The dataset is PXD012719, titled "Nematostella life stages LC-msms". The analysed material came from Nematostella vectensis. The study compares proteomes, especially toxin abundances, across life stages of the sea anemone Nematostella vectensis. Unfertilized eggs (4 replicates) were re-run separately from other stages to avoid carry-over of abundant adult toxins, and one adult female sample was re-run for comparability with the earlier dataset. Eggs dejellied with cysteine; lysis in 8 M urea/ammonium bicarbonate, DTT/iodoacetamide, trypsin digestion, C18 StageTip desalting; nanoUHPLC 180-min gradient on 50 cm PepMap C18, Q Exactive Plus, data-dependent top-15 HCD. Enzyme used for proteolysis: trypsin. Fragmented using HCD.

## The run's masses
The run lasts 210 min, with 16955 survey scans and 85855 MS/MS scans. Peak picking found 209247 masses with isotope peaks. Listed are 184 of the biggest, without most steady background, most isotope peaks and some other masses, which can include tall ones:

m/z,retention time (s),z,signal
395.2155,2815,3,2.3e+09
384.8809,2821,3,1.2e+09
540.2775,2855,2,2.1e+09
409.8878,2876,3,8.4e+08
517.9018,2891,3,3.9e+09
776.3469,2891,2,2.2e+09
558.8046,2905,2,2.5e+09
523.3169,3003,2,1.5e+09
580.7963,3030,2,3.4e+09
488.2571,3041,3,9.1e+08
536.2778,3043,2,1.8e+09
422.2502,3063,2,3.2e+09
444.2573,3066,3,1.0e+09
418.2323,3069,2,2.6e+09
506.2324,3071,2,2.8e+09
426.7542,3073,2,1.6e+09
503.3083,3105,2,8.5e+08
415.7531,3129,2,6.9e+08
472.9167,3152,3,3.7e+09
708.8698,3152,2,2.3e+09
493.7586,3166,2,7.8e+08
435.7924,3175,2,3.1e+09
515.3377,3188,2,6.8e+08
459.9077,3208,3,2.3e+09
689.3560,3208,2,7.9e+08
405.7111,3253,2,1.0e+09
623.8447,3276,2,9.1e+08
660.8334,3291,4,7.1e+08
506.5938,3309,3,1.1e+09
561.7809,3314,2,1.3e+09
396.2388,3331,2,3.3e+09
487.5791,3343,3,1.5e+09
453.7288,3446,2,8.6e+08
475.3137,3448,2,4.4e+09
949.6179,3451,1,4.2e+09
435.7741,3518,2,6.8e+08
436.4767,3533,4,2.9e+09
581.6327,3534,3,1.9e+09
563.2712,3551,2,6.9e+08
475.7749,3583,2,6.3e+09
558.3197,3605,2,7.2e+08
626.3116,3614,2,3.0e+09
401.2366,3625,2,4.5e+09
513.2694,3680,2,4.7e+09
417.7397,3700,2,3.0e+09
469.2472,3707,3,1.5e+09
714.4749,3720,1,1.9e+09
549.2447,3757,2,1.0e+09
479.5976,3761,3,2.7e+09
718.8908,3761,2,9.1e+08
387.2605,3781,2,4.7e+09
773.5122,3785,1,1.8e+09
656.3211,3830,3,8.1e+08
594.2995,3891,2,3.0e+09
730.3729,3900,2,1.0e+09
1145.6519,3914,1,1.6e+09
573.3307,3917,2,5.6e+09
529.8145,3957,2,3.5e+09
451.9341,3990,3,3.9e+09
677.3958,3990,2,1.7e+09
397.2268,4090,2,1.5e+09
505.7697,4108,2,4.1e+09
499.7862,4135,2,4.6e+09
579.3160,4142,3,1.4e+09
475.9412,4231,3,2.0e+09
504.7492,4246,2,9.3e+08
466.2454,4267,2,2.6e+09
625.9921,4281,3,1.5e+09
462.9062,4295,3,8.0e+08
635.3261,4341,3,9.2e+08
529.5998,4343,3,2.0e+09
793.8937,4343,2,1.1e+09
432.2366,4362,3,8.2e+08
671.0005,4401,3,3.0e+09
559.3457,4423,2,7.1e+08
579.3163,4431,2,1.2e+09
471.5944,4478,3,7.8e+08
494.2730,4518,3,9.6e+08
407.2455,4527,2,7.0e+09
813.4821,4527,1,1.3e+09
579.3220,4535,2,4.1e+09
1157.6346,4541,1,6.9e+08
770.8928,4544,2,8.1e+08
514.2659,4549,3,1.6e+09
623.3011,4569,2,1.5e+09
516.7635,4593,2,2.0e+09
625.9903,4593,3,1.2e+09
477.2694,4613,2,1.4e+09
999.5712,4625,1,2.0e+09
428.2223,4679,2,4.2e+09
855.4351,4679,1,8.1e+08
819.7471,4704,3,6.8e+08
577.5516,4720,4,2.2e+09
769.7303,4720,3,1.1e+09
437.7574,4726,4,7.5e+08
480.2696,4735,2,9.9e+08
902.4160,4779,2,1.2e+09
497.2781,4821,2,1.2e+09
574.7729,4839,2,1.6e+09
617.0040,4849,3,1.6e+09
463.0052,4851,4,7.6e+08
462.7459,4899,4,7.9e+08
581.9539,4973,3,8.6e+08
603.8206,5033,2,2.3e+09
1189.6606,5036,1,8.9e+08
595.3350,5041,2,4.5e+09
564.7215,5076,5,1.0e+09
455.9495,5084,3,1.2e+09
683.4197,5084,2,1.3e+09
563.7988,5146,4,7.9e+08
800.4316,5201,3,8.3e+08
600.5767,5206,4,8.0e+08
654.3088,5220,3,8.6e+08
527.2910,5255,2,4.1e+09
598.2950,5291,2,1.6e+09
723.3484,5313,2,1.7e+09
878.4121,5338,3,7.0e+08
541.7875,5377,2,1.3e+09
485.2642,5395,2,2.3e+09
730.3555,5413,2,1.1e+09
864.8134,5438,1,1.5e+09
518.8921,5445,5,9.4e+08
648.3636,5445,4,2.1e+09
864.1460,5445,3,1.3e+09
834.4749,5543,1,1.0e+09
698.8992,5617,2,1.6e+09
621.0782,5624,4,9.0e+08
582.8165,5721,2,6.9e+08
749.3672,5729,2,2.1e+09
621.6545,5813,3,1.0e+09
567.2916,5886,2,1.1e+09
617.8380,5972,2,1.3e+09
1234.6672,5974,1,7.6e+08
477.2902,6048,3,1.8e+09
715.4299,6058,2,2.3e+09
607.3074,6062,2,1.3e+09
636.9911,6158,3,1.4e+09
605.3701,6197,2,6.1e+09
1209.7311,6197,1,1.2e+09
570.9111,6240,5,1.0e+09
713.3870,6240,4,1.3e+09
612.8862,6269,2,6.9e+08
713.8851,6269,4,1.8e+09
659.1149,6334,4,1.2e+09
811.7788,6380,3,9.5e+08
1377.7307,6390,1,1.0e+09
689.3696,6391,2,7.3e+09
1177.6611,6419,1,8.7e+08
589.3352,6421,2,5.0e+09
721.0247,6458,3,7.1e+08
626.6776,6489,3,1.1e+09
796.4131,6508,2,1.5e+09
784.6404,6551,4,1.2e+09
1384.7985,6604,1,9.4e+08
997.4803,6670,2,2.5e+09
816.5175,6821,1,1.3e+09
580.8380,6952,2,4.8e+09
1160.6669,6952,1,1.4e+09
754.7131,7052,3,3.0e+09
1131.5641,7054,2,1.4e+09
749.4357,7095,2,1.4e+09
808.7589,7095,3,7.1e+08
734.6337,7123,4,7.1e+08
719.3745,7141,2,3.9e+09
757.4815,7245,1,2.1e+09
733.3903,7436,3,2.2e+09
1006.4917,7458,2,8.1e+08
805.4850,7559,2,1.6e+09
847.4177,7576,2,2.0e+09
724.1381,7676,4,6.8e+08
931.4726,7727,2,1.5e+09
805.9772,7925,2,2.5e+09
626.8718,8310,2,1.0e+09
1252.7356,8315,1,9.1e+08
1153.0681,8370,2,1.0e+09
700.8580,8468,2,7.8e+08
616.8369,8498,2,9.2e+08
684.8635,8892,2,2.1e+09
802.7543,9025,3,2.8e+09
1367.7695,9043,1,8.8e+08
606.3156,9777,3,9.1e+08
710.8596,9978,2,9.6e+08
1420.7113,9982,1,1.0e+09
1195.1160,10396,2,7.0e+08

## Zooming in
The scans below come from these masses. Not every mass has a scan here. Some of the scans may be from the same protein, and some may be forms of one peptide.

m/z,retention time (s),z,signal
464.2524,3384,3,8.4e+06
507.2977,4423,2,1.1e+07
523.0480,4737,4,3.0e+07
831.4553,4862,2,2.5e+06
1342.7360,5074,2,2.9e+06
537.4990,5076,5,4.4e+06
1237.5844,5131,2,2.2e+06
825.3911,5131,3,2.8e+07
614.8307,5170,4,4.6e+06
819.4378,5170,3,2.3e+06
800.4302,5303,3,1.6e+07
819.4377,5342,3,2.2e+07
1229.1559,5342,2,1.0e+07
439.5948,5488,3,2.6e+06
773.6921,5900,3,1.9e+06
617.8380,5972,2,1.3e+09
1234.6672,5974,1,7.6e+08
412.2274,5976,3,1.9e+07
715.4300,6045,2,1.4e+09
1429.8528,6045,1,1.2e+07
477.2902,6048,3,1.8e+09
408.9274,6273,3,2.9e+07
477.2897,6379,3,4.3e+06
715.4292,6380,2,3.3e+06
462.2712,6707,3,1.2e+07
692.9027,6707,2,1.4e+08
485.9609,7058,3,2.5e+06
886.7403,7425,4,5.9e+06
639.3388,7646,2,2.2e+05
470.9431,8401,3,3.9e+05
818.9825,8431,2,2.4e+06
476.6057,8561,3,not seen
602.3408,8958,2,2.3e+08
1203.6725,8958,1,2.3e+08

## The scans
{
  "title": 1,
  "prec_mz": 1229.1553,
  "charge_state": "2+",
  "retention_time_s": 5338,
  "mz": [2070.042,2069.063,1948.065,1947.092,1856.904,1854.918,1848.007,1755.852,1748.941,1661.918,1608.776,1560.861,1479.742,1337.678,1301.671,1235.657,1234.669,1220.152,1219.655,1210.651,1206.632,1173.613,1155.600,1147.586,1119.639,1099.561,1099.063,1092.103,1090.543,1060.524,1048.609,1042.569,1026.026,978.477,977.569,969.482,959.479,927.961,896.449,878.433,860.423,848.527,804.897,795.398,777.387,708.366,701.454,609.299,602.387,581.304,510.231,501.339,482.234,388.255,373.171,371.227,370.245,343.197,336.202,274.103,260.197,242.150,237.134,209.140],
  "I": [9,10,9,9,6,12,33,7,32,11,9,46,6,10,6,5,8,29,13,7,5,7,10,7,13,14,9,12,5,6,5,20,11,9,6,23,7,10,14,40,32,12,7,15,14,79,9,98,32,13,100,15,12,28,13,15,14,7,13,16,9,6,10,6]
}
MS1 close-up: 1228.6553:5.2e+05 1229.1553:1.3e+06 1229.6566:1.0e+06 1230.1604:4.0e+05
Assignment: unknown

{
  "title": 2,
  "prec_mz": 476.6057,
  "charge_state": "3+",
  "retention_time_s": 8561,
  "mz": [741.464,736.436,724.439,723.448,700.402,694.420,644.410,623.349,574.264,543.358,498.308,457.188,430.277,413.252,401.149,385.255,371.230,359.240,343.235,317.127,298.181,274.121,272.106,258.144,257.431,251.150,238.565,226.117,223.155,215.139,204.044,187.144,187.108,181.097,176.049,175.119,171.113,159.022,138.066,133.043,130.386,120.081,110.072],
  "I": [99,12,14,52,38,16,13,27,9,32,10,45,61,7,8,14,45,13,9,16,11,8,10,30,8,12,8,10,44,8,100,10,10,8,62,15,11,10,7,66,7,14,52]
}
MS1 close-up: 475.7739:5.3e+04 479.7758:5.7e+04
Assignment: [Carbamyl]-C[Carbamidomethyl]ITGVLPTLAALR (90%)
From: Vitellogenin (NEMVEDRAFT_v1g205229, A7S177)
Labelled peaks: 133.043 [C(cam) immonium]; 175.119 [y1]; 176.049 [a1]; 187.144 [int(IT-CO)]; 204.044 [b1]; 215.139 [int(IT)]; 258.144 [int(TGV)]; 317.127 [b2]; 359.240 [y3]; 371.230 [y7++]; 413.252 [y4-NH3]; 430.277 [y4]; 457.188 [b4-H2O]; 543.358 [y5]; 574.264 [b5]; 644.410 [y6]; 723.448 [y7-H2O]; 724.439 [y7-NH3]; 741.464 [y7]

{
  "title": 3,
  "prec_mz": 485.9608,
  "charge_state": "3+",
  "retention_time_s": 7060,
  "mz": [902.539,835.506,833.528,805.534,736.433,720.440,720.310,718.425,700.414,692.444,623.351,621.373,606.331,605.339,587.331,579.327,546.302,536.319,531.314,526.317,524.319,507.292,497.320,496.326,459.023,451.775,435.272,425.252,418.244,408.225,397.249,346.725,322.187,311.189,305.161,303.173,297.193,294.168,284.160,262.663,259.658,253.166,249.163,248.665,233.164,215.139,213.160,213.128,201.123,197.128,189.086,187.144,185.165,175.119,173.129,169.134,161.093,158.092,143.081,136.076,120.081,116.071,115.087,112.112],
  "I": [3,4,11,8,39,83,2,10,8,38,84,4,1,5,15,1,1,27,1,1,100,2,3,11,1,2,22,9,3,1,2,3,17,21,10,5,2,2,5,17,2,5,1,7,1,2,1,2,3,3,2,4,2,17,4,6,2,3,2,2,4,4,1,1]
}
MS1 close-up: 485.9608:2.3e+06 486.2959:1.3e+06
Assignment: [Delta:H(2)C(2)]-LREVPVLSTLFR (80%)
From: Vitellogenin (NEMVEDRAFT_v1g205229, A7S177), if the peptide is right
Labelled peaks: 112.112 [a1]; 120.081 [F immonium]; 158.092 [y1-NH3]; 161.093 [int(ST-CO)]; 169.134 [int(VP-CO)]; 173.129 [int(LS-CO)]; 175.119 [y1]; 185.165 [int(VL-CO)]; 187.144 [int(TL-CO)]; 189.086 [int(ST)]; 197.128 [int(VP)]; 201.123 [int(LS)]; 213.128 [b3++]; 213.160 [int(VL)]; 215.139 [int(TL)]; 259.658 [y4-H2O++]; 262.663 [b4++]; 303.173 [y5-H2O++]; 305.161 [y2-NH3]; 311.189 [b5++]; 322.187 [y2]; 408.225 [b3-NH3]; 418.244 [y3-NH3]; 425.252 [b3]; 435.272 [y3]; 451.775 [b8-H2O++]; 496.326 [a4]; 507.292 [b4-NH3]; 524.319 [b4]; 536.319 [y4]; 605.339 [y5-H2O]; 606.331 [y5-NH3]; 621.373 [b5]; 623.351 [y5]; 692.444 [a6]; 718.425 [y6-H2O]; 720.440 [b6]; 736.433 [y6]; 805.534 [a7]; 833.528 [b7]; 835.506 [y7]; 902.539 [b8-H2O]

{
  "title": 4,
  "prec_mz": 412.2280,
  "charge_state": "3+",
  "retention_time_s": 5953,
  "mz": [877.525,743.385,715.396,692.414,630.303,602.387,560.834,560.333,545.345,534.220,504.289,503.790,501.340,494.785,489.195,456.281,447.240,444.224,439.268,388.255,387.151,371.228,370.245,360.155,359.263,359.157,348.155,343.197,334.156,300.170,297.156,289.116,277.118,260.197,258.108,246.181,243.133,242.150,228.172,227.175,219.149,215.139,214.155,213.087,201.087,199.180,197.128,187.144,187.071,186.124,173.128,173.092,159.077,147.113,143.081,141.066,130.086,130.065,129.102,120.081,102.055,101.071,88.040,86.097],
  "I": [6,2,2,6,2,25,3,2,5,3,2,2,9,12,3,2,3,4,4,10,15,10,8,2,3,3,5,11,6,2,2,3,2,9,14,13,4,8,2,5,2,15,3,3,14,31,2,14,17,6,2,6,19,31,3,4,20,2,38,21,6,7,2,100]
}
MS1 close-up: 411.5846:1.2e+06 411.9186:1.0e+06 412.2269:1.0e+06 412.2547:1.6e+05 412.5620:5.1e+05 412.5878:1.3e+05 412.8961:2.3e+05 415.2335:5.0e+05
Assignment: DAAEFVTIQLK (99%)
From: Vitellogenin (NEMVEDRAFT_v1g205229, A7S177)
Labelled peaks: 86.097 [L/I immonium]; 88.040 [a1]; 101.071 [Q immonium]; 102.055 [E immonium]; 120.081 [F immonium]; 129.102 [y1-H2O]; 130.086 [y1-NH3]; 143.081 [int(AA)]; 147.113 [y1]; 159.077 [a2]; 173.092 [int(AE-CO)]; 187.071 [b2]; 187.144 [int(TI-CO)]; 197.128 [int(TI-H2O)]; 201.087 [int(AE)]; 214.155 [int(IQ-CO)]; 215.139 [int(TI)]; 242.150 [int(IQ)]; 258.108 [b3]; 260.197 [y2]; 277.118 [int(EF)]; 343.197 [int(TIQ)]; 348.155 [int(AEF)]; 359.157 [a4]; 370.245 [y3-H2O]; 371.228 [y3-NH3]; 387.151 [b4]; 388.255 [y3]; 456.281 [int(TIQL)]; 501.340 [y4]; 534.220 [b5]; 602.387 [y5]

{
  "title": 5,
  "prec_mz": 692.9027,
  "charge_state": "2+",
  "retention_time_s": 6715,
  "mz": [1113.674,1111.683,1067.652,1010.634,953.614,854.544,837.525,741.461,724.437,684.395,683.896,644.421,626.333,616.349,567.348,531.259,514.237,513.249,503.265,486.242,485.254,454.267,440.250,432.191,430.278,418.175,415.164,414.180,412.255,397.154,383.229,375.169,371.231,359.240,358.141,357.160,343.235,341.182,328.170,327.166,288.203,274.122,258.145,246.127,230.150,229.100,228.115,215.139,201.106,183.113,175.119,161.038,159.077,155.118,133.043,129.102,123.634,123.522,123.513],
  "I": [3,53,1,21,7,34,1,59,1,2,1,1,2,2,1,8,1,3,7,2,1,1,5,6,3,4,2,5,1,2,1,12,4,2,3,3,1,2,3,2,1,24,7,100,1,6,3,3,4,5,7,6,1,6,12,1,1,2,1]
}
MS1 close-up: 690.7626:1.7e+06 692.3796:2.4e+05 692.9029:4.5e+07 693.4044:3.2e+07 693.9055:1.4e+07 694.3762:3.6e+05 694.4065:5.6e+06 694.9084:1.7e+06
Against scan 2, this peptide measures about 43.00 Da lighter. The peaks in common include scan 2's y1, y3, y4, y7 and y7++. Moved by the same mass: that scan's b2 to 274.122, b5 to 531.259.
Assignment: C[Carbamidomethyl]ITGVLPTLAALR (99%)
From: Vitellogenin (NEMVEDRAFT_v1g205229, A7S177)
Labelled peaks: 133.043 [a1]; 159.077 [int(TG)]; 175.119 [y1]; 215.139 [int(IT)]; 246.127 [a2]; 258.145 [int(TGV)]; 274.122 [b2]; 288.203 [y2]; 357.160 [b3-H2O]; 359.240 [y3]; 371.231 [y7++]; 375.169 [b3]; 383.229 [int(PTLA)]; 414.180 [b4-H2O]; 430.278 [y4]; 432.191 [b4]; 454.267 [int(PTLAA)]; 503.265 [a5]; 513.249 [b5-H2O]; 531.259 [b5]; 567.348 [int(PTLAAL)]; 626.333 [b6-H2O]; 683.896 [precursor-H2O++]; 684.395 [precursor-NH3++]; 724.437 [y7-NH3]; 741.461 [y7]; 837.525 [y8-NH3]; 854.544 [y8]; 953.614 [y9]; 1010.634 [y10]; 1111.683 [y11]

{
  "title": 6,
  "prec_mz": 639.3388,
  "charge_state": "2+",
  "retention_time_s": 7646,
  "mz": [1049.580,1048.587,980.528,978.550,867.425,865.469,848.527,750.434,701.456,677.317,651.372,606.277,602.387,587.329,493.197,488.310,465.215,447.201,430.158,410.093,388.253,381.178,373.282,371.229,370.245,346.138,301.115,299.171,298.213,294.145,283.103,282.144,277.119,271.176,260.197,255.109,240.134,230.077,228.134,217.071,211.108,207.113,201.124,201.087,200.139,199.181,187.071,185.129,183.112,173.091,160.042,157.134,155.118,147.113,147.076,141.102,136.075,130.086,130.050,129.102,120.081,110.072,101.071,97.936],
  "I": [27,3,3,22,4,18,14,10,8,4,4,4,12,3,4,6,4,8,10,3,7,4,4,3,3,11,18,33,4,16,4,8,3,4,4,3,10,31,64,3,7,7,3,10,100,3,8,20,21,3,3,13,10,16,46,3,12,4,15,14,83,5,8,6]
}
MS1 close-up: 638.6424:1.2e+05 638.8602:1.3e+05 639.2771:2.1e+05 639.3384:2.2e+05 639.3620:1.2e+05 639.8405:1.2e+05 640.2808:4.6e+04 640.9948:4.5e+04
Compared with scan 4, the neutral mass is about 43.00 Da heavier. Recurring here: scan 4's y1, y2, y3 and y5. Moved by the same mass: that scan's b2 to 230.077, b3 to 301.115, b4 to 430.158.
Assignment: [Carbamyl]-DAAEFVTIQLK (80%)
From: Vitellogenin (NEMVEDRAFT_v1g205229, A7S177), if the peptide is right
Labelled peaks: 101.071 [Q immonium]; 120.081 [F immonium]; 129.102 [y1-H2O]; 130.086 [y1-NH3]; 147.113 [y1]; 230.077 [b2]; 260.197 [y2]; 283.103 [b3-H2O]; 301.115 [b3]; 370.245 [y3-H2O]; 371.229 [y3-NH3]; 388.253 [y3]; 430.158 [b4]; 602.387 [y5]; 701.456 [y6]; 848.527 [y7]

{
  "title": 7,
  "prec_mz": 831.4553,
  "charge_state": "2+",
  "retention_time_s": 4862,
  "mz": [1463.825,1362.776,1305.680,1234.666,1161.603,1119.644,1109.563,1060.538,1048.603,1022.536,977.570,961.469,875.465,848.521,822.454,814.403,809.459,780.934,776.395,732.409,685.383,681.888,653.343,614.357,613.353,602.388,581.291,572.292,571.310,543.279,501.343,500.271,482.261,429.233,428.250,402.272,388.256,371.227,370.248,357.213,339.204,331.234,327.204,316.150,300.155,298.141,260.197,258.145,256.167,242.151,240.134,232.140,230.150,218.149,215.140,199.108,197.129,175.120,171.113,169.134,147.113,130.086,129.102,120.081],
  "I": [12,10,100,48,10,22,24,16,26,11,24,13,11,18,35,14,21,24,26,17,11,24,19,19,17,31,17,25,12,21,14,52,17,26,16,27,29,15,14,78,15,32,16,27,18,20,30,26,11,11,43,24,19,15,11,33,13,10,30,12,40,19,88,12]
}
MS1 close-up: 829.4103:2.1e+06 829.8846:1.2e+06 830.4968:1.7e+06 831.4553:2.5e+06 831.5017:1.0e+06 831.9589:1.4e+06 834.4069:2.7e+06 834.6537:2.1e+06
Compared with scan 4, the neutral mass is about 427.23 Da heavier. The peaks in common include scan 4's y1, y2, y3, y4 and y5. Shifted by that mass: that scan's b4 to 814.403 (b8 here), b5 to 961.469 (b9 here).
Assignment: TPTKDAAEFVTIQLK (99%)
From: Vitellogenin (NEMVEDRAFT_v1g205229, A7S177)
Labelled peaks: 120.081 [F immonium]; 129.102 [y1-H2O]; 130.086 [y1-NH3]; 147.113 [y1]; 171.113 [a2]; 197.129 [int(TI-H2O)]; 199.108 [b2]; 215.140 [int(TI)]; 230.150 [int(TK)]; 242.151 [int(IQ)]; 260.197 [y2]; 300.155 [b3]; 327.204 [int(PTK)]; 370.248 [y3-H2O]; 371.227 [y3-NH3]; 388.256 [y3]; 428.250 [b4]; 501.343 [y4]; 543.279 [b5]; 572.292 [b11-H2O++]; 581.291 [b11++]; 602.388 [y5]; 681.888 [y12++]; 732.409 [y13++]; 780.934 [y14++]; 814.403 [b8]; 822.454 [precursor-H2O++]; 848.521 [y7]; 961.469 [b9]; 977.570 [y8]; 1048.603 [y9]; 1060.538 [b10]; 1119.644 [y10]; 1234.666 [y11]; 1362.776 [y12]; 1463.825 [y13]

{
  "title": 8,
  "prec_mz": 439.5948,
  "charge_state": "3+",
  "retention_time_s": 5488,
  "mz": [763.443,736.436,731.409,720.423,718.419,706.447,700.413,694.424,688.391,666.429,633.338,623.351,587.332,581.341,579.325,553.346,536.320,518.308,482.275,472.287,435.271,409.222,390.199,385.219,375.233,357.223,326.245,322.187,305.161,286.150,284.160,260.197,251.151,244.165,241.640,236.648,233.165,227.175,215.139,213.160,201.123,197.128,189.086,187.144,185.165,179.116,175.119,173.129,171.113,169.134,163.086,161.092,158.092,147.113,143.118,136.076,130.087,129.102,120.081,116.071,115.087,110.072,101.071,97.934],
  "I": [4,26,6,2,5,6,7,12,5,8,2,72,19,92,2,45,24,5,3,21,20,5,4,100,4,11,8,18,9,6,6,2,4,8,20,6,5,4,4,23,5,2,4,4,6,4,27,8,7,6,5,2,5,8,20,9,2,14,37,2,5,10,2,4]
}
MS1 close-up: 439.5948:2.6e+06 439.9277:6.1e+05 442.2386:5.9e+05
Assignment: REVPVLSTLFR (99%)
From: Vitellogenin (NEMVEDRAFT_v1g205229, A7S177)
Labelled peaks: 120.081 [F immonium]; 158.092 [y1-NH3]; 161.092 [int(ST-CO)]; 169.134 [int(VP-CO)]; 173.129 [int(LS-CO)]; 175.119 [y1]; 185.165 [int(VL-CO)]; 187.144 [int(TL-CO)]; 189.086 [int(ST)]; 197.128 [int(VP)]; 201.123 [int(LS)]; 213.160 [int(VL)]; 215.139 [int(TL)]; 241.640 [b4++]; 286.150 [b2]; 305.161 [y2-NH3]; 322.187 [y2]; 357.223 [a3]; 385.219 [b3]; 435.271 [y3]; 482.275 [b4]; 518.308 [y4-H2O]; 536.320 [y4]; 553.346 [a5]; 581.341 [b5]; 623.351 [y5]; 666.429 [a6]; 694.424 [b6]; 718.419 [y6-H2O]; 736.436 [y6]; 763.443 [b7-H2O]

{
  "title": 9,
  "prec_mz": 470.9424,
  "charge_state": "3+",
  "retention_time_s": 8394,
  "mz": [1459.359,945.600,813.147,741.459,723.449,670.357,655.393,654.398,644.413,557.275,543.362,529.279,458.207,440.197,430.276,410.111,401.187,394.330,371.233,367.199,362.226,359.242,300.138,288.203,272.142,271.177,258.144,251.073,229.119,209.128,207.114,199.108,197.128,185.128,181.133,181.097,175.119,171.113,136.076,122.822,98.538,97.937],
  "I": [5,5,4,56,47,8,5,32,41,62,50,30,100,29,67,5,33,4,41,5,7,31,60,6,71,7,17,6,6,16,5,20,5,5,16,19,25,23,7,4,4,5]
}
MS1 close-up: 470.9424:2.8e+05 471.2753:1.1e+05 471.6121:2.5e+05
Relative to scan 5, the neutral mass is about 26.01 Da heavier. The peaks in common include that scan's y1, y2, y3, y4, y7 and y7++. Shifted by that mass: that scan's b2 to 300.138, b3 to 401.187, b4 to 458.207, b5 to 557.275.
Assignment: [Delta:H(2)C(2)]-C[Carbamidomethyl]ITGVLPTLAALR (90%)
From: Vitellogenin (NEMVEDRAFT_v1g205229, A7S177)
Labelled peaks: 171.113 [int(PT-CO)]; 175.119 [y1]; 181.097 [int(PT-H2O)]; 185.128 [int(LA)]; 199.108 [int(PT)]; 258.144 [int(TGV)]; 271.177 [y2-NH3]; 272.142 [a2]; 288.203 [y2]; 300.138 [b2]; 359.242 [y3]; 362.226 [y7-H2O++]; 371.233 [y7++]; 401.187 [b3]; 430.276 [y4]; 440.197 [b4-H2O]; 458.207 [b4]; 529.279 [a5]; 543.362 [y5]; 557.275 [b5]; 644.413 [y6]; 670.357 [b6]; 723.449 [y7-H2O]; 741.459 [y7]

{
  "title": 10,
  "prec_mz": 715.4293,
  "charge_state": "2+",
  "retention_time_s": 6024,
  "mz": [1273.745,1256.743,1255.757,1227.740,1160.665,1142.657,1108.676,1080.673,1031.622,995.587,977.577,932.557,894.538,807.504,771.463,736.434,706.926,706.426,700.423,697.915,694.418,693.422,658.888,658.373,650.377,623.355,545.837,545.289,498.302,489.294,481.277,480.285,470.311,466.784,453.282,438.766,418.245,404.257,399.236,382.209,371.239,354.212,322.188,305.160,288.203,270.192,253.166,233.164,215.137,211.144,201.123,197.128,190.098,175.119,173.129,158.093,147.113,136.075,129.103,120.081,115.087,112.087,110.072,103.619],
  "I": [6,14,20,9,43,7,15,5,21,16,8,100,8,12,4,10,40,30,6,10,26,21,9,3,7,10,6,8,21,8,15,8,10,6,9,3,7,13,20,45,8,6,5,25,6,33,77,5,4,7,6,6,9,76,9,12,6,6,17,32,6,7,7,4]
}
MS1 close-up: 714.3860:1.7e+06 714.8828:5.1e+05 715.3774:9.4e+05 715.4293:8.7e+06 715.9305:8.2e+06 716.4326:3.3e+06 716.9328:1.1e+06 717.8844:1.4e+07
Relative to scan 8, this peptide measures about 113.08 Da heavier. The peaks in common include scan 8's y1, y2, y5 and y6. Moved by the same mass: that scan's b2 to 399.236 (b3 here), b3 to 498.302 (b4 here), b5 to 694.418 (b6 here), b6 to 807.504 (b7 here).
Assignment: LREVPVLSTLFR (99%)
From: Vitellogenin (NEMVEDRAFT_v1g205229, A7S177)
Labelled peaks: 112.087 [R-NH3 immonium]; 120.081 [F immonium]; 158.093 [y1-NH3]; 173.129 [int(LS-CO)]; 175.119 [y1]; 197.128 [int(VP)]; 201.123 [int(LS)]; 215.137 [int(TL)]; 253.166 [b2-NH3]; 270.192 [b2]; 305.160 [y2-NH3]; 322.188 [y2]; 371.239 [a3]; 382.209 [b3-NH3]; 399.236 [b3]; 404.257 [b7++]; 418.245 [y3-NH3]; 438.766 [b8-H2O++]; 466.784 [y8++]; 470.311 [a4]; 481.277 [b4-NH3]; 489.294 [b9-H2O++]; 498.302 [b4]; 545.837 [b10-H2O++]; 623.355 [y5]; 650.377 [y11-NH3++]; 658.888 [y11++]; 694.418 [b6]; 706.426 [precursor-H2O++]; 706.926 [precursor-NH3++]; 736.434 [y6]; 807.504 [b7]; 894.538 [b8]; 932.557 [y8]; 977.577 [b9-H2O]; 995.587 [b9]; 1031.622 [y9]; 1080.673 [a10]; 1108.676 [b10]; 1142.657 [y10-H2O]; 1160.665 [y10]; 1227.740 [a11]; 1255.757 [b11]

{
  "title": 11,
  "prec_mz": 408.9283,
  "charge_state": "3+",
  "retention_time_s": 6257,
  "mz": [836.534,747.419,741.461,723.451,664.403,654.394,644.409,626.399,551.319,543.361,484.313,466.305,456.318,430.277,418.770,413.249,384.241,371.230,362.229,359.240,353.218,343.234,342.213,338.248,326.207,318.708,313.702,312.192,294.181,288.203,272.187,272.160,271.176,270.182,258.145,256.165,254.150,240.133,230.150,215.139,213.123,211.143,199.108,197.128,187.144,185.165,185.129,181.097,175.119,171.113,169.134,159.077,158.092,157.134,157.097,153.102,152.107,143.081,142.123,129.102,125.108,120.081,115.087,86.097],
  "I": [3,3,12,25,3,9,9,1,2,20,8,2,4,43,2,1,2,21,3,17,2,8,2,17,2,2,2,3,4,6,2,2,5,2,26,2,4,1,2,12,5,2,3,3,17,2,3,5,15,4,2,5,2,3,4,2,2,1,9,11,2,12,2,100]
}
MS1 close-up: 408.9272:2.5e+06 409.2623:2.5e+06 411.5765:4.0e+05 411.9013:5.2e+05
Relative to scan 5, the neutral mass is about 160.03 Da lighter. The peaks in common include that scan's y1, y2, y3, y4 and y7. Moved by the same mass: scan 5's b3 to 215.139 (b2 here), b4 to 272.160 (b3 here), b5 to 371.230 (b4 here).
Assignment: ITGVLPTLAALR (99%)
From: Vitellogenin (NEMVEDRAFT_v1g205229, A7S177)
Labelled peaks: 86.097 [L/I immonium]; 115.087 [int(AA-CO)]; 129.102 [int(GV-CO)]; 143.081 [int(AA)]; 157.097 [int(GV)]; 157.134 [int(LA-CO)]; 158.092 [y1-NH3]; 159.077 [int(TG)]; 171.113 [int(PT-CO)]; 175.119 [y1]; 181.097 [int(PT-H2O)]; 185.129 [int(LA)]; 187.144 [a2]; 197.128 [b2-H2O]; 199.108 [int(PT)]; 211.143 [int(LP)]; 215.139 [b2]; 240.133 [int(TGV-H2O)]; 254.150 [b3-H2O]; 256.165 [int(LAA)]; 258.145 [int(TGV)]; 270.182 [int(GVL)]; 271.176 [y2-NH3]; 272.160 [b3]; 272.187 [y5++]; 288.203 [y2]; 294.181 [int(LPT-H2O)]; 312.192 [int(LPT)]; 313.702 [y6-H2O++]; 342.213 [y3-NH3]; 343.234 [a4]; 353.218 [b4-H2O]; 359.240 [y3]; 362.229 [y7-H2O++]; 371.230 [b4]; 413.249 [y4-NH3]; 418.770 [y8-H2O++]; 430.277 [y4]; 456.318 [a5]; 466.305 [b5-H2O]; 484.313 [b5]; 543.361 [y5]; 626.399 [y6-H2O]; 644.409 [y6]; 664.403 [b7-H2O]; 723.451 [y7-H2O]; 741.461 [y7]; 836.534 [y8-H2O]

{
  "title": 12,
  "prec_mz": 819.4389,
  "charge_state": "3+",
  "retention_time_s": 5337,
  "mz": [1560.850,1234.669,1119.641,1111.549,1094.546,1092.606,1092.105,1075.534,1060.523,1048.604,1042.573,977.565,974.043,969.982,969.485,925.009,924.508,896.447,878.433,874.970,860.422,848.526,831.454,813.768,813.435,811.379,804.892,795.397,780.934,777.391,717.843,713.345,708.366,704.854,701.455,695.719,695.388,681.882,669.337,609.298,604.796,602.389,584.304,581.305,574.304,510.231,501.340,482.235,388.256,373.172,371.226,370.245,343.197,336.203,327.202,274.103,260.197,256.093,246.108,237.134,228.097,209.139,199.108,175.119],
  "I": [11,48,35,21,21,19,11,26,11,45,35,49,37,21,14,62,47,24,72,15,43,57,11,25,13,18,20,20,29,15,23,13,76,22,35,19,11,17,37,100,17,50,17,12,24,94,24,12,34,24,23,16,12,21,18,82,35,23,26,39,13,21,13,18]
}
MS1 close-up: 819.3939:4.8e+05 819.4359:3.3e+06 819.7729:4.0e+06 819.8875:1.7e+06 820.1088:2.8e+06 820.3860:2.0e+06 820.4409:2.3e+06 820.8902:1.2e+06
Relative to scan 7, this peptide measures about 794.40 Da heavier. Shared peaks include scan 7's y5, y7, y8, y9, y10, y11, y12++ and y14++. Moved by the same mass: that scan's b3 to 1094.546 (b10 here).
Assignment: [Carbamidomethyl]-SEVHVVSTPTKDAAEFVTIQLK (70%); or SE[Carbamidomethyl]VHVVSTPTKDAAEFVTIQLK (5%)
These differ only in where the modification sits.
From: Vitellogenin (NEMVEDRAFT_v1g205229, A7S177), if the peptide is right
Labelled peaks for the leading candidate: 199.108 [int(TP)]; 209.139 [int(VH-CO)]; 237.134 [int(VH)]; 246.108 [a2]; 256.093 [b2-H2O]; 260.197 [y2]; 274.103 [b2]; 327.202 [int(PTK)]; 336.203 [int(VHV)]; 343.197 [int(TIQ)]; 370.245 [y3-H2O]; 371.226 [y3-NH3]; 373.172 [b3]; 388.256 [y3]; 482.235 [a4]; 501.340 [y4]; 510.231 [b4]; 581.305 [a5]; 584.304 [int(PTKDAA)]; 602.389 [y5]; 609.298 [b5]; 669.337 [b12++]; 681.882 [y12++]; 695.388 [y19+++]; 695.719 [y19+++ isotope]; 701.455 [y6]; 704.854 [b13++]; 708.366 [b6]; 777.391 [b7-H2O]; 780.934 [y14++]; 795.397 [b7]; 804.892 [b15++]; 813.435 [precursor-H2O+++]; 813.768 [precursor-NH3+++]; 831.454 [y15++]; 848.526 [y7]; 874.970 [y16++]; 878.433 [b16++]; 896.447 [b8]; 924.508 [y17++]; 925.009 [y17++ isotope]; 969.485 [b18-H2O++]; 969.982 [b18-NH3++]; 974.043 [y18++]; 977.565 [y8]; 1042.573 [y19++]; 1048.604 [y9]; 1092.105 [y20++]; 1092.606 [y20++ isotope]; 1094.546 [b10]; 1119.641 [y10]; 1234.669 [y11]; 1560.850 [y14]

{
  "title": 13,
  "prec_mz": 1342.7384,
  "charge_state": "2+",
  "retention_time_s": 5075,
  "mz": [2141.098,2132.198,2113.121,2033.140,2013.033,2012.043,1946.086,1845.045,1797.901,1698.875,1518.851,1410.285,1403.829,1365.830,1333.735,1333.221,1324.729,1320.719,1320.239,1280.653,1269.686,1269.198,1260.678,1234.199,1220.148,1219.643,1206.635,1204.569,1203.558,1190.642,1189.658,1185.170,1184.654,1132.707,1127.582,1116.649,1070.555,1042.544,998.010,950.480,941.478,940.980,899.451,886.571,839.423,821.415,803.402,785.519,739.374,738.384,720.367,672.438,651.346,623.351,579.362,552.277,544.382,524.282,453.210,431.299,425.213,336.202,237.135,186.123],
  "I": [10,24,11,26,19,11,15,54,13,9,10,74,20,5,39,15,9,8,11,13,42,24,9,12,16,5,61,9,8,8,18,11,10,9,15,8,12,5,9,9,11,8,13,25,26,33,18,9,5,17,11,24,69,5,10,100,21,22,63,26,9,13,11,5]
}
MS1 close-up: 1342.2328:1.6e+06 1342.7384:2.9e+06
Assignment: SEVHVVSTPTKDAAEFVTIQLK[Carboxymethyl]VK (40%)
From: Vitellogenin (NEMVEDRAFT_v1g205229, A7S177), if the peptide is right
Labelled peaks: 237.135 [int(VH)]; 336.202 [int(VHV)]; 425.213 [a4]; 453.210 [b4]; 524.282 [a5]; 552.277 [b5]; 623.351 [a6]; 651.346 [b6]; 720.367 [b7-H2O]; 738.384 [b7]; 821.415 [b8-H2O]; 839.423 [b8]; 899.451 [b17++]; 940.980 [b18-H2O++]; 941.478 [b18-NH3++]; 998.010 [b19-NH3++]; 1070.555 [b20++]; 1116.649 [y20++]; 1185.170 [y21++]; 1220.148 [b22++]; 1260.678 [b23-H2O++]; 1269.686 [b23++]; 1280.653 [b12]; 1333.735 [precursor-H2O++]; 1797.901 [b17]; 2012.043 [b19]; 2013.033 [b19 isotope]

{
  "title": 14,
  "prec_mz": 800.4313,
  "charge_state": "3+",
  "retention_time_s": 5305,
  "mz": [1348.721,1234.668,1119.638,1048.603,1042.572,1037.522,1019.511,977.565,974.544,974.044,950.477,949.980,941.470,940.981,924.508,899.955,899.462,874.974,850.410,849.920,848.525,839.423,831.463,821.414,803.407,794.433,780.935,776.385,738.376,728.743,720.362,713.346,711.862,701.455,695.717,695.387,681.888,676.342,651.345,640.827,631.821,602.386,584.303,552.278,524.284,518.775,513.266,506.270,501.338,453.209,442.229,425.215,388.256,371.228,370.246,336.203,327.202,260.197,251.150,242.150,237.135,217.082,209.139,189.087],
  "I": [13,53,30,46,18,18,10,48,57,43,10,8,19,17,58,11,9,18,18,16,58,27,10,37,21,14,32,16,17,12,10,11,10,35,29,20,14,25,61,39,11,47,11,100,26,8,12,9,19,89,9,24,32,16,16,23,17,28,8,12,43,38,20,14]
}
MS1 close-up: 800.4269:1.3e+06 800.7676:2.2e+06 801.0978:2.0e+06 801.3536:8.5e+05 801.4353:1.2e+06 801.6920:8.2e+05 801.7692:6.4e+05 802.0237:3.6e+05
Relative to scan 7, this peptide measures about 737.38 Da heavier. Shared peaks include scan 7's y5, y7, y8, y9, y10, y11, y12++ and y14++. Moved by the same mass, divided by the ion's charge: that scan's b3 to 1037.522 (b10 here), b11++ to 949.980 (b18++ here).
Assignment: SEVHVVSTPTKDAAEFVTIQLK (99%)
From: Vitellogenin (NEMVEDRAFT_v1g205229, A7S177)
Labelled peaks: 189.087 [a2]; 209.139 [int(VH-CO)]; 217.082 [b2]; 237.135 [int(VH)]; 242.150 [int(IQ)]; 260.197 [y2]; 327.202 [int(PTK)]; 336.203 [int(VHV)]; 370.246 [y3-H2O]; 371.228 [y3-NH3]; 388.256 [y3]; 425.215 [a4]; 442.229 [int(PTKD)]; 453.209 [b4]; 501.338 [y4]; 513.266 [int(PTKDA)]; 524.284 [a5]; 552.278 [b5]; 584.303 [int(PTKDAA)]; 602.386 [y5]; 631.821 [b12-H2O++]; 640.827 [b12++]; 651.345 [b6]; 676.342 [b13++]; 681.888 [y12++]; 695.387 [y19+++]; 695.717 [y19+++ isotope]; 701.455 [y6]; 711.862 [b14++]; 720.362 [b7-H2O]; 738.376 [b7]; 776.385 [b15++]; 780.935 [y14++]; 794.433 [precursor-H2O+++]; 821.414 [b8-H2O]; 831.463 [y15++]; 839.423 [b8]; 848.525 [y7]; 849.920 [b16++]; 874.974 [y16++]; 899.462 [b17++]; 924.508 [y17++]; 940.981 [b18-H2O++]; 941.470 [b18-NH3++]; 949.980 [b18++]; 950.477 [b18++ isotope]; 974.044 [y18++]; 974.544 [y18++ isotope]; 977.565 [y8]; 1019.511 [b10-H2O]; 1037.522 [b10]; 1042.572 [y19++]; 1048.603 [y9]; 1119.638 [y10]; 1234.668 [y11]

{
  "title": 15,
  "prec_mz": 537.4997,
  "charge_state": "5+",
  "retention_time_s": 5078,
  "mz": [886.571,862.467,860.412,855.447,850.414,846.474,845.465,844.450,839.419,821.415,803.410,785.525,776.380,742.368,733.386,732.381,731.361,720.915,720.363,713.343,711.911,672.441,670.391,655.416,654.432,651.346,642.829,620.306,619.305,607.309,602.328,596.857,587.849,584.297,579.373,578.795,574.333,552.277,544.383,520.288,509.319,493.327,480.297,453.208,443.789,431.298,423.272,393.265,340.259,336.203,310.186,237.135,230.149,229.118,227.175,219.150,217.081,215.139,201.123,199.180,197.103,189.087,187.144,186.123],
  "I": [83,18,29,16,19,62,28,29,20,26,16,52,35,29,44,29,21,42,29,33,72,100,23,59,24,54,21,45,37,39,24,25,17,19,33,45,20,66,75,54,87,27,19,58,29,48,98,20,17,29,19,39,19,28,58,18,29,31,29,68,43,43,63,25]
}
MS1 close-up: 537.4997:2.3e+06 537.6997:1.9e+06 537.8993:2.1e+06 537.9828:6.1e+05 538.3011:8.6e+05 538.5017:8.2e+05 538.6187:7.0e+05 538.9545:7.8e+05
Compared with scan 14, this peptide measures about 284.19 Da heavier. Shared peaks include that scan's b2, b4, b5, b6, b8 and b15++. Moved by the same mass: that scan's y2 to 544.383 (y4 here), y3 to 672.441 (y5 here), y4 to 785.525 (y6 here), y5 to 886.571 (y7 here).
Assignment: SEVHVVSTPTKDAAEFVTIQLK[Carbamidomethyl]VK (65%); or SEVHVVSTPTKDAAEFVTIQLKVK[Carbamidomethyl] (5%)
These differ only in where the modification sits.
From: Vitellogenin (NEMVEDRAFT_v1g205229, A7S177), if the peptide is right
Labelled peaks for the leading candidate: 189.087 [a2]; 217.081 [b2]; 336.203 [int(VHV)]; 393.265 [y6++]; 431.298 [y3]; 443.789 [y7++]; 453.208 [b4]; 493.327 [y8++]; 544.383 [y4]; 552.277 [b5]; 651.346 [b6]; 655.416 [y5-NH3]; 672.441 [y5]; 720.363 [b7-H2O]; 776.380 [b15++]; 785.525 [y6]; 821.415 [b8-H2O]; 839.419 [b8]; 886.571 [y7]

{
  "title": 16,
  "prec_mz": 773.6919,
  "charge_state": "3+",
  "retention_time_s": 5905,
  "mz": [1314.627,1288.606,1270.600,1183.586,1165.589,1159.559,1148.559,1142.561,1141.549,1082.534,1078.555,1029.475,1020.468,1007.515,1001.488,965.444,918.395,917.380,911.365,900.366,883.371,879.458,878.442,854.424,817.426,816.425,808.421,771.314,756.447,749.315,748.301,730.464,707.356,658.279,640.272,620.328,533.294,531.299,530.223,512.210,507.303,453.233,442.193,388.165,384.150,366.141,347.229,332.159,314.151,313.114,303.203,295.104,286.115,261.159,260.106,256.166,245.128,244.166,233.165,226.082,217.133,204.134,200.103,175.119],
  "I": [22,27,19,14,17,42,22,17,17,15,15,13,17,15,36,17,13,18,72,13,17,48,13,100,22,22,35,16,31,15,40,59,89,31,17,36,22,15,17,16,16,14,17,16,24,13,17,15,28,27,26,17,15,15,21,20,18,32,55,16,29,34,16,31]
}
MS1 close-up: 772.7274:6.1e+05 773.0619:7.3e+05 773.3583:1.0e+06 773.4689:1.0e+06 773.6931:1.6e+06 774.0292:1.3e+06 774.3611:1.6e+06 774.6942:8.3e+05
Assignment: ENSAQQMQIEGTFFSSGETVK with an M+1 precursor (99%)
From: Vitellogenin (NEMVEDRAFT_v1g205229, A7S177)
Labelled peaks: 226.082 [b2-H2O]; 313.114 [b3-H2O]; 347.229 [y3]; 384.150 [b4-H2O]; 388.165 [int(QQM)]; 512.210 [b5-H2O]; 530.223 [b5]; 533.294 [y5]; 620.328 [y6]; 640.272 [b6-H2O]; 658.279 [b6]; 707.356 [y7]; 771.314 [b7-H2O]; 854.424 [y8]; 917.380 [b8]; 1001.488 [y9]; 1029.475 [y19-NH3++]; 1141.549 [y11-H2O]; 1142.561 [y11-H2O isotope]; 1159.559 [y11]; 1270.600 [y12-H2O]; 1288.606 [y12]

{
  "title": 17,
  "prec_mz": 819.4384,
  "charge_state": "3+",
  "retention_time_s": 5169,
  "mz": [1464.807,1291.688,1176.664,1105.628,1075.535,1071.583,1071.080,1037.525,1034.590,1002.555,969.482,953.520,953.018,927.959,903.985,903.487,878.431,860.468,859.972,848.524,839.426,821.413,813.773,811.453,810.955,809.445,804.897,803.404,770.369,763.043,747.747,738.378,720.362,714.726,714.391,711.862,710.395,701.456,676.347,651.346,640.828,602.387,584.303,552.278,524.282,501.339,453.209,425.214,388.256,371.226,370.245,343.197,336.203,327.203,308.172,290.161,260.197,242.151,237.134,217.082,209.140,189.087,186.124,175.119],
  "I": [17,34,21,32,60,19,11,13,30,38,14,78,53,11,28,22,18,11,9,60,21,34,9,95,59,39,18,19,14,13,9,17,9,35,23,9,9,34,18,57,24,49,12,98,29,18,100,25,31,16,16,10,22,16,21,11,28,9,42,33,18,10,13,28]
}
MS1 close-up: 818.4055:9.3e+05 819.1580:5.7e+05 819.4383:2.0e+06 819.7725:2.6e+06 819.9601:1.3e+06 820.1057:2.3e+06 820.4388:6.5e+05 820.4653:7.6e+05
Relative to scan 14, the neutral mass is about 57.02 Da heavier. Shared peaks include scan 14's b13++, b14++, y2, y3, y4, y5, y6 and y7. Shifted by that mass, divided by the ion's charge: scan 14's b15++ to 804.897, b16++ to 878.431, b17++ to 927.959, y8 to 1034.590, y9 to 1105.628.
Assignment: SEVHVVSTPTKDAAE[Carbamidomethyl]FVTIQLK (90%)
From: Vitellogenin (NEMVEDRAFT_v1g205229, A7S177)
Labelled peaks: 189.087 [a2]; 209.140 [int(VH-CO)]; 217.082 [b2]; 237.134 [int(VH)]; 242.151 [int(IQ)]; 260.197 [y2]; 327.203 [int(PTK)]; 336.203 [int(VHV)]; 343.197 [int(TIQ)]; 370.245 [y3-H2O]; 371.226 [y3-NH3]; 388.256 [y3]; 425.214 [a4]; 453.209 [b4]; 501.339 [y4]; 524.282 [a5]; 552.278 [b5]; 584.303 [int(PTKDAA)]; 602.387 [y5]; 640.828 [b12++]; 651.346 [b6]; 676.347 [b13++]; 701.456 [y6]; 710.395 [y12++]; 711.862 [b14++]; 714.391 [y19+++]; 714.726 [y19+++ isotope]; 720.362 [b7-H2O]; 738.378 [b7]; 804.897 [b15++]; 809.445 [y14++]; 821.413 [b8-H2O]; 839.426 [b8]; 848.524 [y7]; 859.972 [y15++]; 860.468 [y15++ isotope]; 878.431 [b16++]; 903.487 [y16++]; 903.985 [y16++ isotope]; 927.959 [b17++]; 953.018 [y17++]; 953.520 [y17++ isotope]; 969.482 [b18-H2O++]; 1002.555 [y18++]; 1034.590 [y8]; 1037.525 [b10]; 1071.080 [y19++]; 1071.583 [y19++ isotope]; 1105.628 [y9]; 1176.664 [y10]; 1291.688 [y11]

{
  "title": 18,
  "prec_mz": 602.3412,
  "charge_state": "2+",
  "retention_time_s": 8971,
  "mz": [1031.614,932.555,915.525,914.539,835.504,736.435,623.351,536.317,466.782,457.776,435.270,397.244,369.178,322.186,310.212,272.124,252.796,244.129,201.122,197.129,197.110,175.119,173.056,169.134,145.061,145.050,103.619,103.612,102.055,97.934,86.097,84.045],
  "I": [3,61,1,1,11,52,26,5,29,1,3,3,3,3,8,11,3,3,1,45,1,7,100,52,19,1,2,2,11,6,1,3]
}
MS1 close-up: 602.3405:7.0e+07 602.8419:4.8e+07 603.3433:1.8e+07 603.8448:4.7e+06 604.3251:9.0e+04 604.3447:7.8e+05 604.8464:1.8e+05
Relative to scan 8, this peptide measures about 113.09 Da lighter. Shared peaks include scan 8's y1, y2, y3, y4, y5 and y6. Moved by the same mass: scan 8's b2 to 173.056 (b1 here), b3 to 272.124 (b2 here), b4 to 369.178 (b3 here).
Assignment: [Carbamyl]-EVPVLSTLFR (90%)
From: Vitellogenin (NEMVEDRAFT_v1g205229, A7S177)
Labelled peaks: 84.045 [E-H2O immonium]; 86.097 [L/I immonium]; 102.055 [E immonium]; 145.061 [a1]; 169.134 [int(VP-CO)]; 173.056 [b1]; 175.119 [y1]; 197.129 [int(VP)]; 201.122 [int(LS)]; 244.129 [a2]; 272.124 [b2]; 310.212 [int(PVL)]; 322.186 [y2]; 369.178 [b3]; 397.244 [int(PVLS)]; 435.270 [y3]; 457.776 [y8-H2O++]; 466.782 [y8++]; 536.317 [y4]; 623.351 [y5]; 736.435 [y6]; 835.504 [y7]; 914.539 [y8-H2O]; 915.525 [y8-NH3]; 932.555 [y8]; 1031.614 [y9]

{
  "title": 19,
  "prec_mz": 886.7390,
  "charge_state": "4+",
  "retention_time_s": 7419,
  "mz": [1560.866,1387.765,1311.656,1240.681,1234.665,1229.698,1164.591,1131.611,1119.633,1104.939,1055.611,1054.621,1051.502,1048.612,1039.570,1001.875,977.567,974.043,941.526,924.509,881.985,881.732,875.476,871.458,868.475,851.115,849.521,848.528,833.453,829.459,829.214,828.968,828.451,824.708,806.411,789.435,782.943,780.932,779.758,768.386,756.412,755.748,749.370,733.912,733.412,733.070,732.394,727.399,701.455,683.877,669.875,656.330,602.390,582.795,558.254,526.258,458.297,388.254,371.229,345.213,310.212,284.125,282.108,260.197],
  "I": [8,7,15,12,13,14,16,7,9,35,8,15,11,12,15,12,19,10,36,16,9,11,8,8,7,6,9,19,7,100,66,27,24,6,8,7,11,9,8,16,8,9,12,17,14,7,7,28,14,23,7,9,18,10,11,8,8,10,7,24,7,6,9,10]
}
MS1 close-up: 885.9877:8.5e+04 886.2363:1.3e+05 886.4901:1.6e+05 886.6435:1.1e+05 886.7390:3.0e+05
Assignment: EVPVLSTLFRSEVHVVSTPTKDAAEFVTIQLK with an M+3 precursor (99%)
From: Vitellogenin (NEMVEDRAFT_v1g205229, A7S177)
Labelled peaks: 260.197 [y2]; 310.212 [int(PVL)]; 371.229 [y3-NH3]; 388.254 [y3]; 602.390 [y5]; 701.455 [y6]; 780.932 [y14++]; 848.528 [y7]; 881.732 [precursor-NH3++++]; 881.985 [precursor-NH3++++ isotope]; 924.509 [y17++]; 974.043 [y18++]; 977.567 [y8]; 1001.875 [y27+++]; 1039.570 [b19++]; 1048.612 [y9]; 1104.939 [y30+++]; 1119.633 [y10]; 1229.698 [b11]; 1234.665 [y11]; 1560.866 [y14]

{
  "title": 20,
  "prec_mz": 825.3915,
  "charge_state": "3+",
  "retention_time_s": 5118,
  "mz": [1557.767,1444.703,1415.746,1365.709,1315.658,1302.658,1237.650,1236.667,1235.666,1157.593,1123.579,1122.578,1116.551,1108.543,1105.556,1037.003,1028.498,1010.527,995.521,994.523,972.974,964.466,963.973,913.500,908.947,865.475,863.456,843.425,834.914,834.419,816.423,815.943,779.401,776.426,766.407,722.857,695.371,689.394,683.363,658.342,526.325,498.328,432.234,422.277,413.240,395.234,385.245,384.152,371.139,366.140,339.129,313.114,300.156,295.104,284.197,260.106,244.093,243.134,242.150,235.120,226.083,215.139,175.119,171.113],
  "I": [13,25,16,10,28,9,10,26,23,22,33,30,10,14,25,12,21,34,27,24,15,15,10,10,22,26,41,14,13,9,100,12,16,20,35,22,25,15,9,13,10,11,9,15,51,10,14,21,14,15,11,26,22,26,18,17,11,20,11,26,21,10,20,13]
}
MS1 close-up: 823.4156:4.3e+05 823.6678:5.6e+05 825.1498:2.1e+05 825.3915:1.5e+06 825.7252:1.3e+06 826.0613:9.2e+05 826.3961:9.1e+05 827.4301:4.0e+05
Assignment: ENSAQQMQIEGTFFSSGETVKR (99%)
From: Vitellogenin (NEMVEDRAFT_v1g205229, A7S177)
Labelled peaks: 175.119 [y1]; 226.083 [b2-H2O]; 244.093 [b2]; 300.156 [int(IEG)]; 313.114 [b3-H2O]; 384.152 [b4-H2O]; 432.234 [y8++]; 658.342 [y12++]; 689.394 [y6]; 722.857 [y13++]; 776.426 [y7]; 779.401 [y14++]; 834.419 [y15-H2O++]; 834.914 [y15-NH3++]; 843.425 [y15++]; 863.456 [y8]; 908.947 [y16++]; 963.973 [y17-H2O++]; 964.466 [y17-NH3++]; 972.974 [y17++]; 1010.527 [y9]; 1028.498 [y18-NH3++]; 1037.003 [y18++]; 1157.593 [y10]; 1315.658 [y12]; 1444.703 [y13]
Further peaks fit a co-eluting peptide: LGLEIQEVAGTDFKK (2+), giving 171.113 [b2]; 284.197 [b3]; 413.240 [b4]; 422.277 [y3]; 526.325 [b5]; 695.371 [y6]; 766.407 [y7]; 865.475 [y8]; 994.523 [y9]; 1122.578 [y10]; 1235.666 [y11]

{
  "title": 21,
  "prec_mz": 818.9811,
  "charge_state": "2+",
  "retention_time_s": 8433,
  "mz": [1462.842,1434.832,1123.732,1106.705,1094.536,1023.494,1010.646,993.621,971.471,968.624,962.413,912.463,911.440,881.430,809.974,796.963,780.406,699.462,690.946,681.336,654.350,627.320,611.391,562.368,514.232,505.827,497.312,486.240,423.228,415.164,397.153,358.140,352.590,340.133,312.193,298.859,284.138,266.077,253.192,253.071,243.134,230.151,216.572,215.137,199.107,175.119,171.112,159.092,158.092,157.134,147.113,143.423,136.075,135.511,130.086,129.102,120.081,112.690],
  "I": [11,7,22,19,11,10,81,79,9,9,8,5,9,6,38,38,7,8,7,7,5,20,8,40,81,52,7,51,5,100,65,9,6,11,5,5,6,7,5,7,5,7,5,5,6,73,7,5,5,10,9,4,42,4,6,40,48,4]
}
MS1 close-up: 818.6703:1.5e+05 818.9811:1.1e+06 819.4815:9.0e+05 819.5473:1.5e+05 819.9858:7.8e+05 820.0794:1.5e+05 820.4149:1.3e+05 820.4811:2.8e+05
Assignment: C[Pyro-carbamidomethyl]ITGVLPTLAALRLR (70%)
From: Vitellogenin (NEMVEDRAFT_v1g205229, A7S177), if the peptide is right
Labelled peaks: 158.092 [y1-NH3]; 171.112 [int(PT-CO)]; 175.119 [y1]; 199.107 [int(PT)]; 215.137 [int(IT)]; 312.193 [int(LPT)]; 340.133 [b3-H2O]; 358.140 [b3]; 397.153 [b4-H2O]; 415.164 [b4]; 486.240 [a5]; 497.312 [y9-NH3++]; 505.827 [y9++]; 514.232 [b5]; 562.368 [y10++]; 627.320 [b6]; 699.462 [y6]; 809.974 [precursor-H2O++]; 993.621 [y9-NH3]; 1010.646 [y9]; 1106.705 [y10-NH3]; 1123.732 [y10]; 1462.842 [b14]

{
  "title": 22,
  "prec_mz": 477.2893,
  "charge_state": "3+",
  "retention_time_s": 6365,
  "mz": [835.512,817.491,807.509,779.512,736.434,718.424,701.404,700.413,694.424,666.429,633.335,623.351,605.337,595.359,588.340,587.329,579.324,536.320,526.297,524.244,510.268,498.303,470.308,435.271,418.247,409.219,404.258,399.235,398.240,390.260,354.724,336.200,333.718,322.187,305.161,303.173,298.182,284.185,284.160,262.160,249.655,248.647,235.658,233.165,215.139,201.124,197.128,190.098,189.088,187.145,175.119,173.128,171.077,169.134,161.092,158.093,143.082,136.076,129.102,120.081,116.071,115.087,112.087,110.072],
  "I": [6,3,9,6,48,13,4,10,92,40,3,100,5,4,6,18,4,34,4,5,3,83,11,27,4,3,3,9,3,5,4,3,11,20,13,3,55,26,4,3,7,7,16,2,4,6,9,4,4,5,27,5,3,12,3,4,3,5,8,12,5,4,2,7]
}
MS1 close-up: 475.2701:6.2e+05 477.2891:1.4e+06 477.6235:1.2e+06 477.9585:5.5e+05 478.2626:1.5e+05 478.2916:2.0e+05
Same neutral mass as scan 10, in a different charge state, but 6 min later. Recurring here: scan 10's b4, b6, b7, b7++, y1, y2, y5 and y6.
Assignment: LREVPVLSTLFR (99%)
From: Vitellogenin (NEMVEDRAFT_v1g205229, A7S177)
Labelled peaks: 112.087 [R-NH3 immonium]; 120.081 [F immonium]; 158.093 [y1-NH3]; 161.092 [int(ST-CO)]; 169.134 [int(VP-CO)]; 171.077 [int(ST-H2O)]; 173.128 [int(LS-CO)]; 175.119 [y1]; 187.145 [int(TL-CO)]; 189.088 [int(ST)]; 197.128 [int(VP)]; 201.124 [int(LS)]; 215.139 [int(TL)]; 249.655 [b4++]; 298.182 [b5++]; 303.173 [y5-H2O++]; 305.161 [y2-NH3]; 322.187 [y2]; 399.235 [b3]; 404.258 [b7++]; 435.271 [y3]; 470.308 [a4]; 498.303 [b4]; 536.320 [y4]; 595.359 [b5]; 605.337 [y5-H2O]; 623.351 [y5]; 666.429 [a6]; 694.424 [b6]; 718.424 [y6-H2O]; 736.434 [y6]; 779.512 [a7]; 807.509 [b7]; 817.491 [y7-H2O]

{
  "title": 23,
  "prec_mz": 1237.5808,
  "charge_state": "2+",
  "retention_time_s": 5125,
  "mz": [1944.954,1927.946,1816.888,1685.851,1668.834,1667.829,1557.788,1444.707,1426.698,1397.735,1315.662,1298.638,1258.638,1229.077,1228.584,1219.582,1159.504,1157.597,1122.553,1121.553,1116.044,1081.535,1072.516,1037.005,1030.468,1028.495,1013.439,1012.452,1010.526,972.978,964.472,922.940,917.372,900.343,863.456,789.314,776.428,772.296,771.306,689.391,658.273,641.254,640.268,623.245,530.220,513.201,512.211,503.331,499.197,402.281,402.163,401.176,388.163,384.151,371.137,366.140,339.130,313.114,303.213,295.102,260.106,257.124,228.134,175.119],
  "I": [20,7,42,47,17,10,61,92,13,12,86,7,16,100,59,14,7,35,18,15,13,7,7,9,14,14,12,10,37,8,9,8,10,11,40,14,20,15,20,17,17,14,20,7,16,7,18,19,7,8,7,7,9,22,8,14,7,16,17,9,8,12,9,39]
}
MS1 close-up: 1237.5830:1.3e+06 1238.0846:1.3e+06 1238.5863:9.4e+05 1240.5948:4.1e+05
The same neutral mass as scan 20, in a different charge state and at about the same time. Shared peaks include scan 20's y7, y8, y9, y10, y12, y13, y17++ and y18++.
Assignment: ENSAQQMQIEGTFFSSGETVKR (99%)
From: Vitellogenin (NEMVEDRAFT_v1g205229, A7S177)
Labelled peaks: 175.119 [y1]; 257.124 [int(QQ)]; 260.106 [int(QM)]; 303.213 [y2]; 313.114 [b3-H2O]; 384.151 [b4-H2O]; 388.163 [int(QQM)]; 401.176 [int(NSAQ)]; 402.163 [b4]; 402.281 [y3]; 503.331 [y4]; 512.211 [b5-H2O]; 513.201 [b5-NH3]; 530.220 [b5]; 640.268 [b6-H2O]; 641.254 [b6-NH3]; 658.273 [b6]; 689.391 [y6]; 771.306 [b7-H2O]; 772.296 [b7-NH3]; 776.428 [y7]; 789.314 [b7]; 863.456 [y8]; 900.343 [b8-NH3]; 917.372 [b8]; 964.472 [y17-NH3++]; 972.978 [y17++]; 1010.526 [y9]; 1012.452 [b9-H2O]; 1013.439 [b9-NH3]; 1028.495 [y18-NH3++]; 1030.468 [b9]; 1037.005 [y18++]; 1072.516 [y19++]; 1116.044 [y20++]; 1157.597 [y10]; 1159.504 [b10]; 1228.584 [precursor-H2O++]; 1229.077 [precursor-NH3++]; 1258.638 [y11]; 1298.638 [y12-NH3]; 1315.662 [y12]; 1426.698 [y13-H2O]; 1444.707 [y13]; 1557.788 [y14]; 1667.829 [y15-H2O]; 1668.834 [y15-NH3]; 1685.851 [y15]; 1816.888 [y16]; 1944.954 [y17]

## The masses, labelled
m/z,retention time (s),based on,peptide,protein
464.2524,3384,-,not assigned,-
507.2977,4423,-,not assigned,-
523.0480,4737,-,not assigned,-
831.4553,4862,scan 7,TPTKDAAEFVTIQLK,Vitellogenin (A7S177)
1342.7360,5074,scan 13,SEVHVVSTPTKDAAEFVTIQLK[Carboxymethyl]VK (only a guess),"Vitellogenin (A7S177), if the peptide is right"
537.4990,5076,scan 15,SEVHVVSTPTKDAAEFVTIQLK[Carbamidomethyl]VK (uncertain),"Vitellogenin (A7S177), if the peptide is right"
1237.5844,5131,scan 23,ENSAQQMQIEGTFFSSGETVKR,Vitellogenin (A7S177)
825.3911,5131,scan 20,ENSAQQMQIEGTFFSSGETVKR,Vitellogenin (A7S177)
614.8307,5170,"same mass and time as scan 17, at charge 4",SEVHVVSTPTKDAAE[Carbamidomethyl]FVTIQLK,Vitellogenin (A7S177)
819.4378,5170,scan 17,SEVHVVSTPTKDAAE[Carbamidomethyl]FVTIQLK,Vitellogenin (A7S177)
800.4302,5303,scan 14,SEVHVVSTPTKDAAEFVTIQLK,Vitellogenin (A7S177)
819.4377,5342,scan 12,[Carbamidomethyl]-SEVHVVSTPTKDAAEFVTIQLK (uncertain),"Vitellogenin (A7S177), if the peptide is right"
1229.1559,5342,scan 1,not assigned,-
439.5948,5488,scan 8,REVPVLSTLFR,Vitellogenin (A7S177)
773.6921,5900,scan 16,ENSAQQMQIEGTFFSSGETVK with an M+1 precursor,Vitellogenin (A7S177)
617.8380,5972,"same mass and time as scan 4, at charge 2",DAAEFVTIQLK,Vitellogenin (A7S177)
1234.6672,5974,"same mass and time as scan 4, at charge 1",DAAEFVTIQLK,Vitellogenin (A7S177)
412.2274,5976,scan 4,DAAEFVTIQLK,Vitellogenin (A7S177)
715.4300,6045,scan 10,LREVPVLSTLFR,Vitellogenin (A7S177)
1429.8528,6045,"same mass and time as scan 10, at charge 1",LREVPVLSTLFR,Vitellogenin (A7S177)
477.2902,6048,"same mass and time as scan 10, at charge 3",LREVPVLSTLFR,Vitellogenin (A7S177)
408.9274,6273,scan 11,ITGVLPTLAALR,Vitellogenin (A7S177)
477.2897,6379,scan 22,LREVPVLSTLFR,Vitellogenin (A7S177)
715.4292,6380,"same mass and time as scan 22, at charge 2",LREVPVLSTLFR,Vitellogenin (A7S177)
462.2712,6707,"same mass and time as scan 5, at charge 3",C[Carbamidomethyl]ITGVLPTLAALR,Vitellogenin (A7S177)
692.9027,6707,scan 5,C[Carbamidomethyl]ITGVLPTLAALR,Vitellogenin (A7S177)
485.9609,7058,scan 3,[Delta:H(2)C(2)]-LREVPVLSTLFR (uncertain),"Vitellogenin (A7S177), if the peptide is right"
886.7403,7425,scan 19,EVPVLSTLFRSEVHVVSTPTKDAAEFVTIQLK with an M+3 precursor,Vitellogenin (A7S177)
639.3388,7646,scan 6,[Carbamyl]-DAAEFVTIQLK (uncertain),"Vitellogenin (A7S177), if the peptide is right"
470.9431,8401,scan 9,[Delta:H(2)C(2)]-C[Carbamidomethyl]ITGVLPTLAALR,Vitellogenin (A7S177)
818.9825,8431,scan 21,C[Pyro-carbamidomethyl]ITGVLPTLAALRLR (uncertain),"Vitellogenin (A7S177), if the peptide is right"
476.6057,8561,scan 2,[Carbamyl]-C[Carbamidomethyl]ITGVLPTLAALR,Vitellogenin (A7S177)
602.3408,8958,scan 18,[Carbamyl]-EVPVLSTLFR,Vitellogenin (A7S177)
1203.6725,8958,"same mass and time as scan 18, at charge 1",[Carbamyl]-EVPVLSTLFR,Vitellogenin (A7S177)

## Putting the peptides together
- Scans 2, 4, 5, 7, 8, 9, 10, 11, 14, 16, 17, 18, 19, 20, 22 and 23: 11 peptides of Vitellogenin (NEMVEDRAFT_v1g205229, A7S177). These scans cover residues 1079-1125 and 1128-1149 of its 1488 residues. Scans 3, 6, 12, 13, 15 and 21 may belong here too.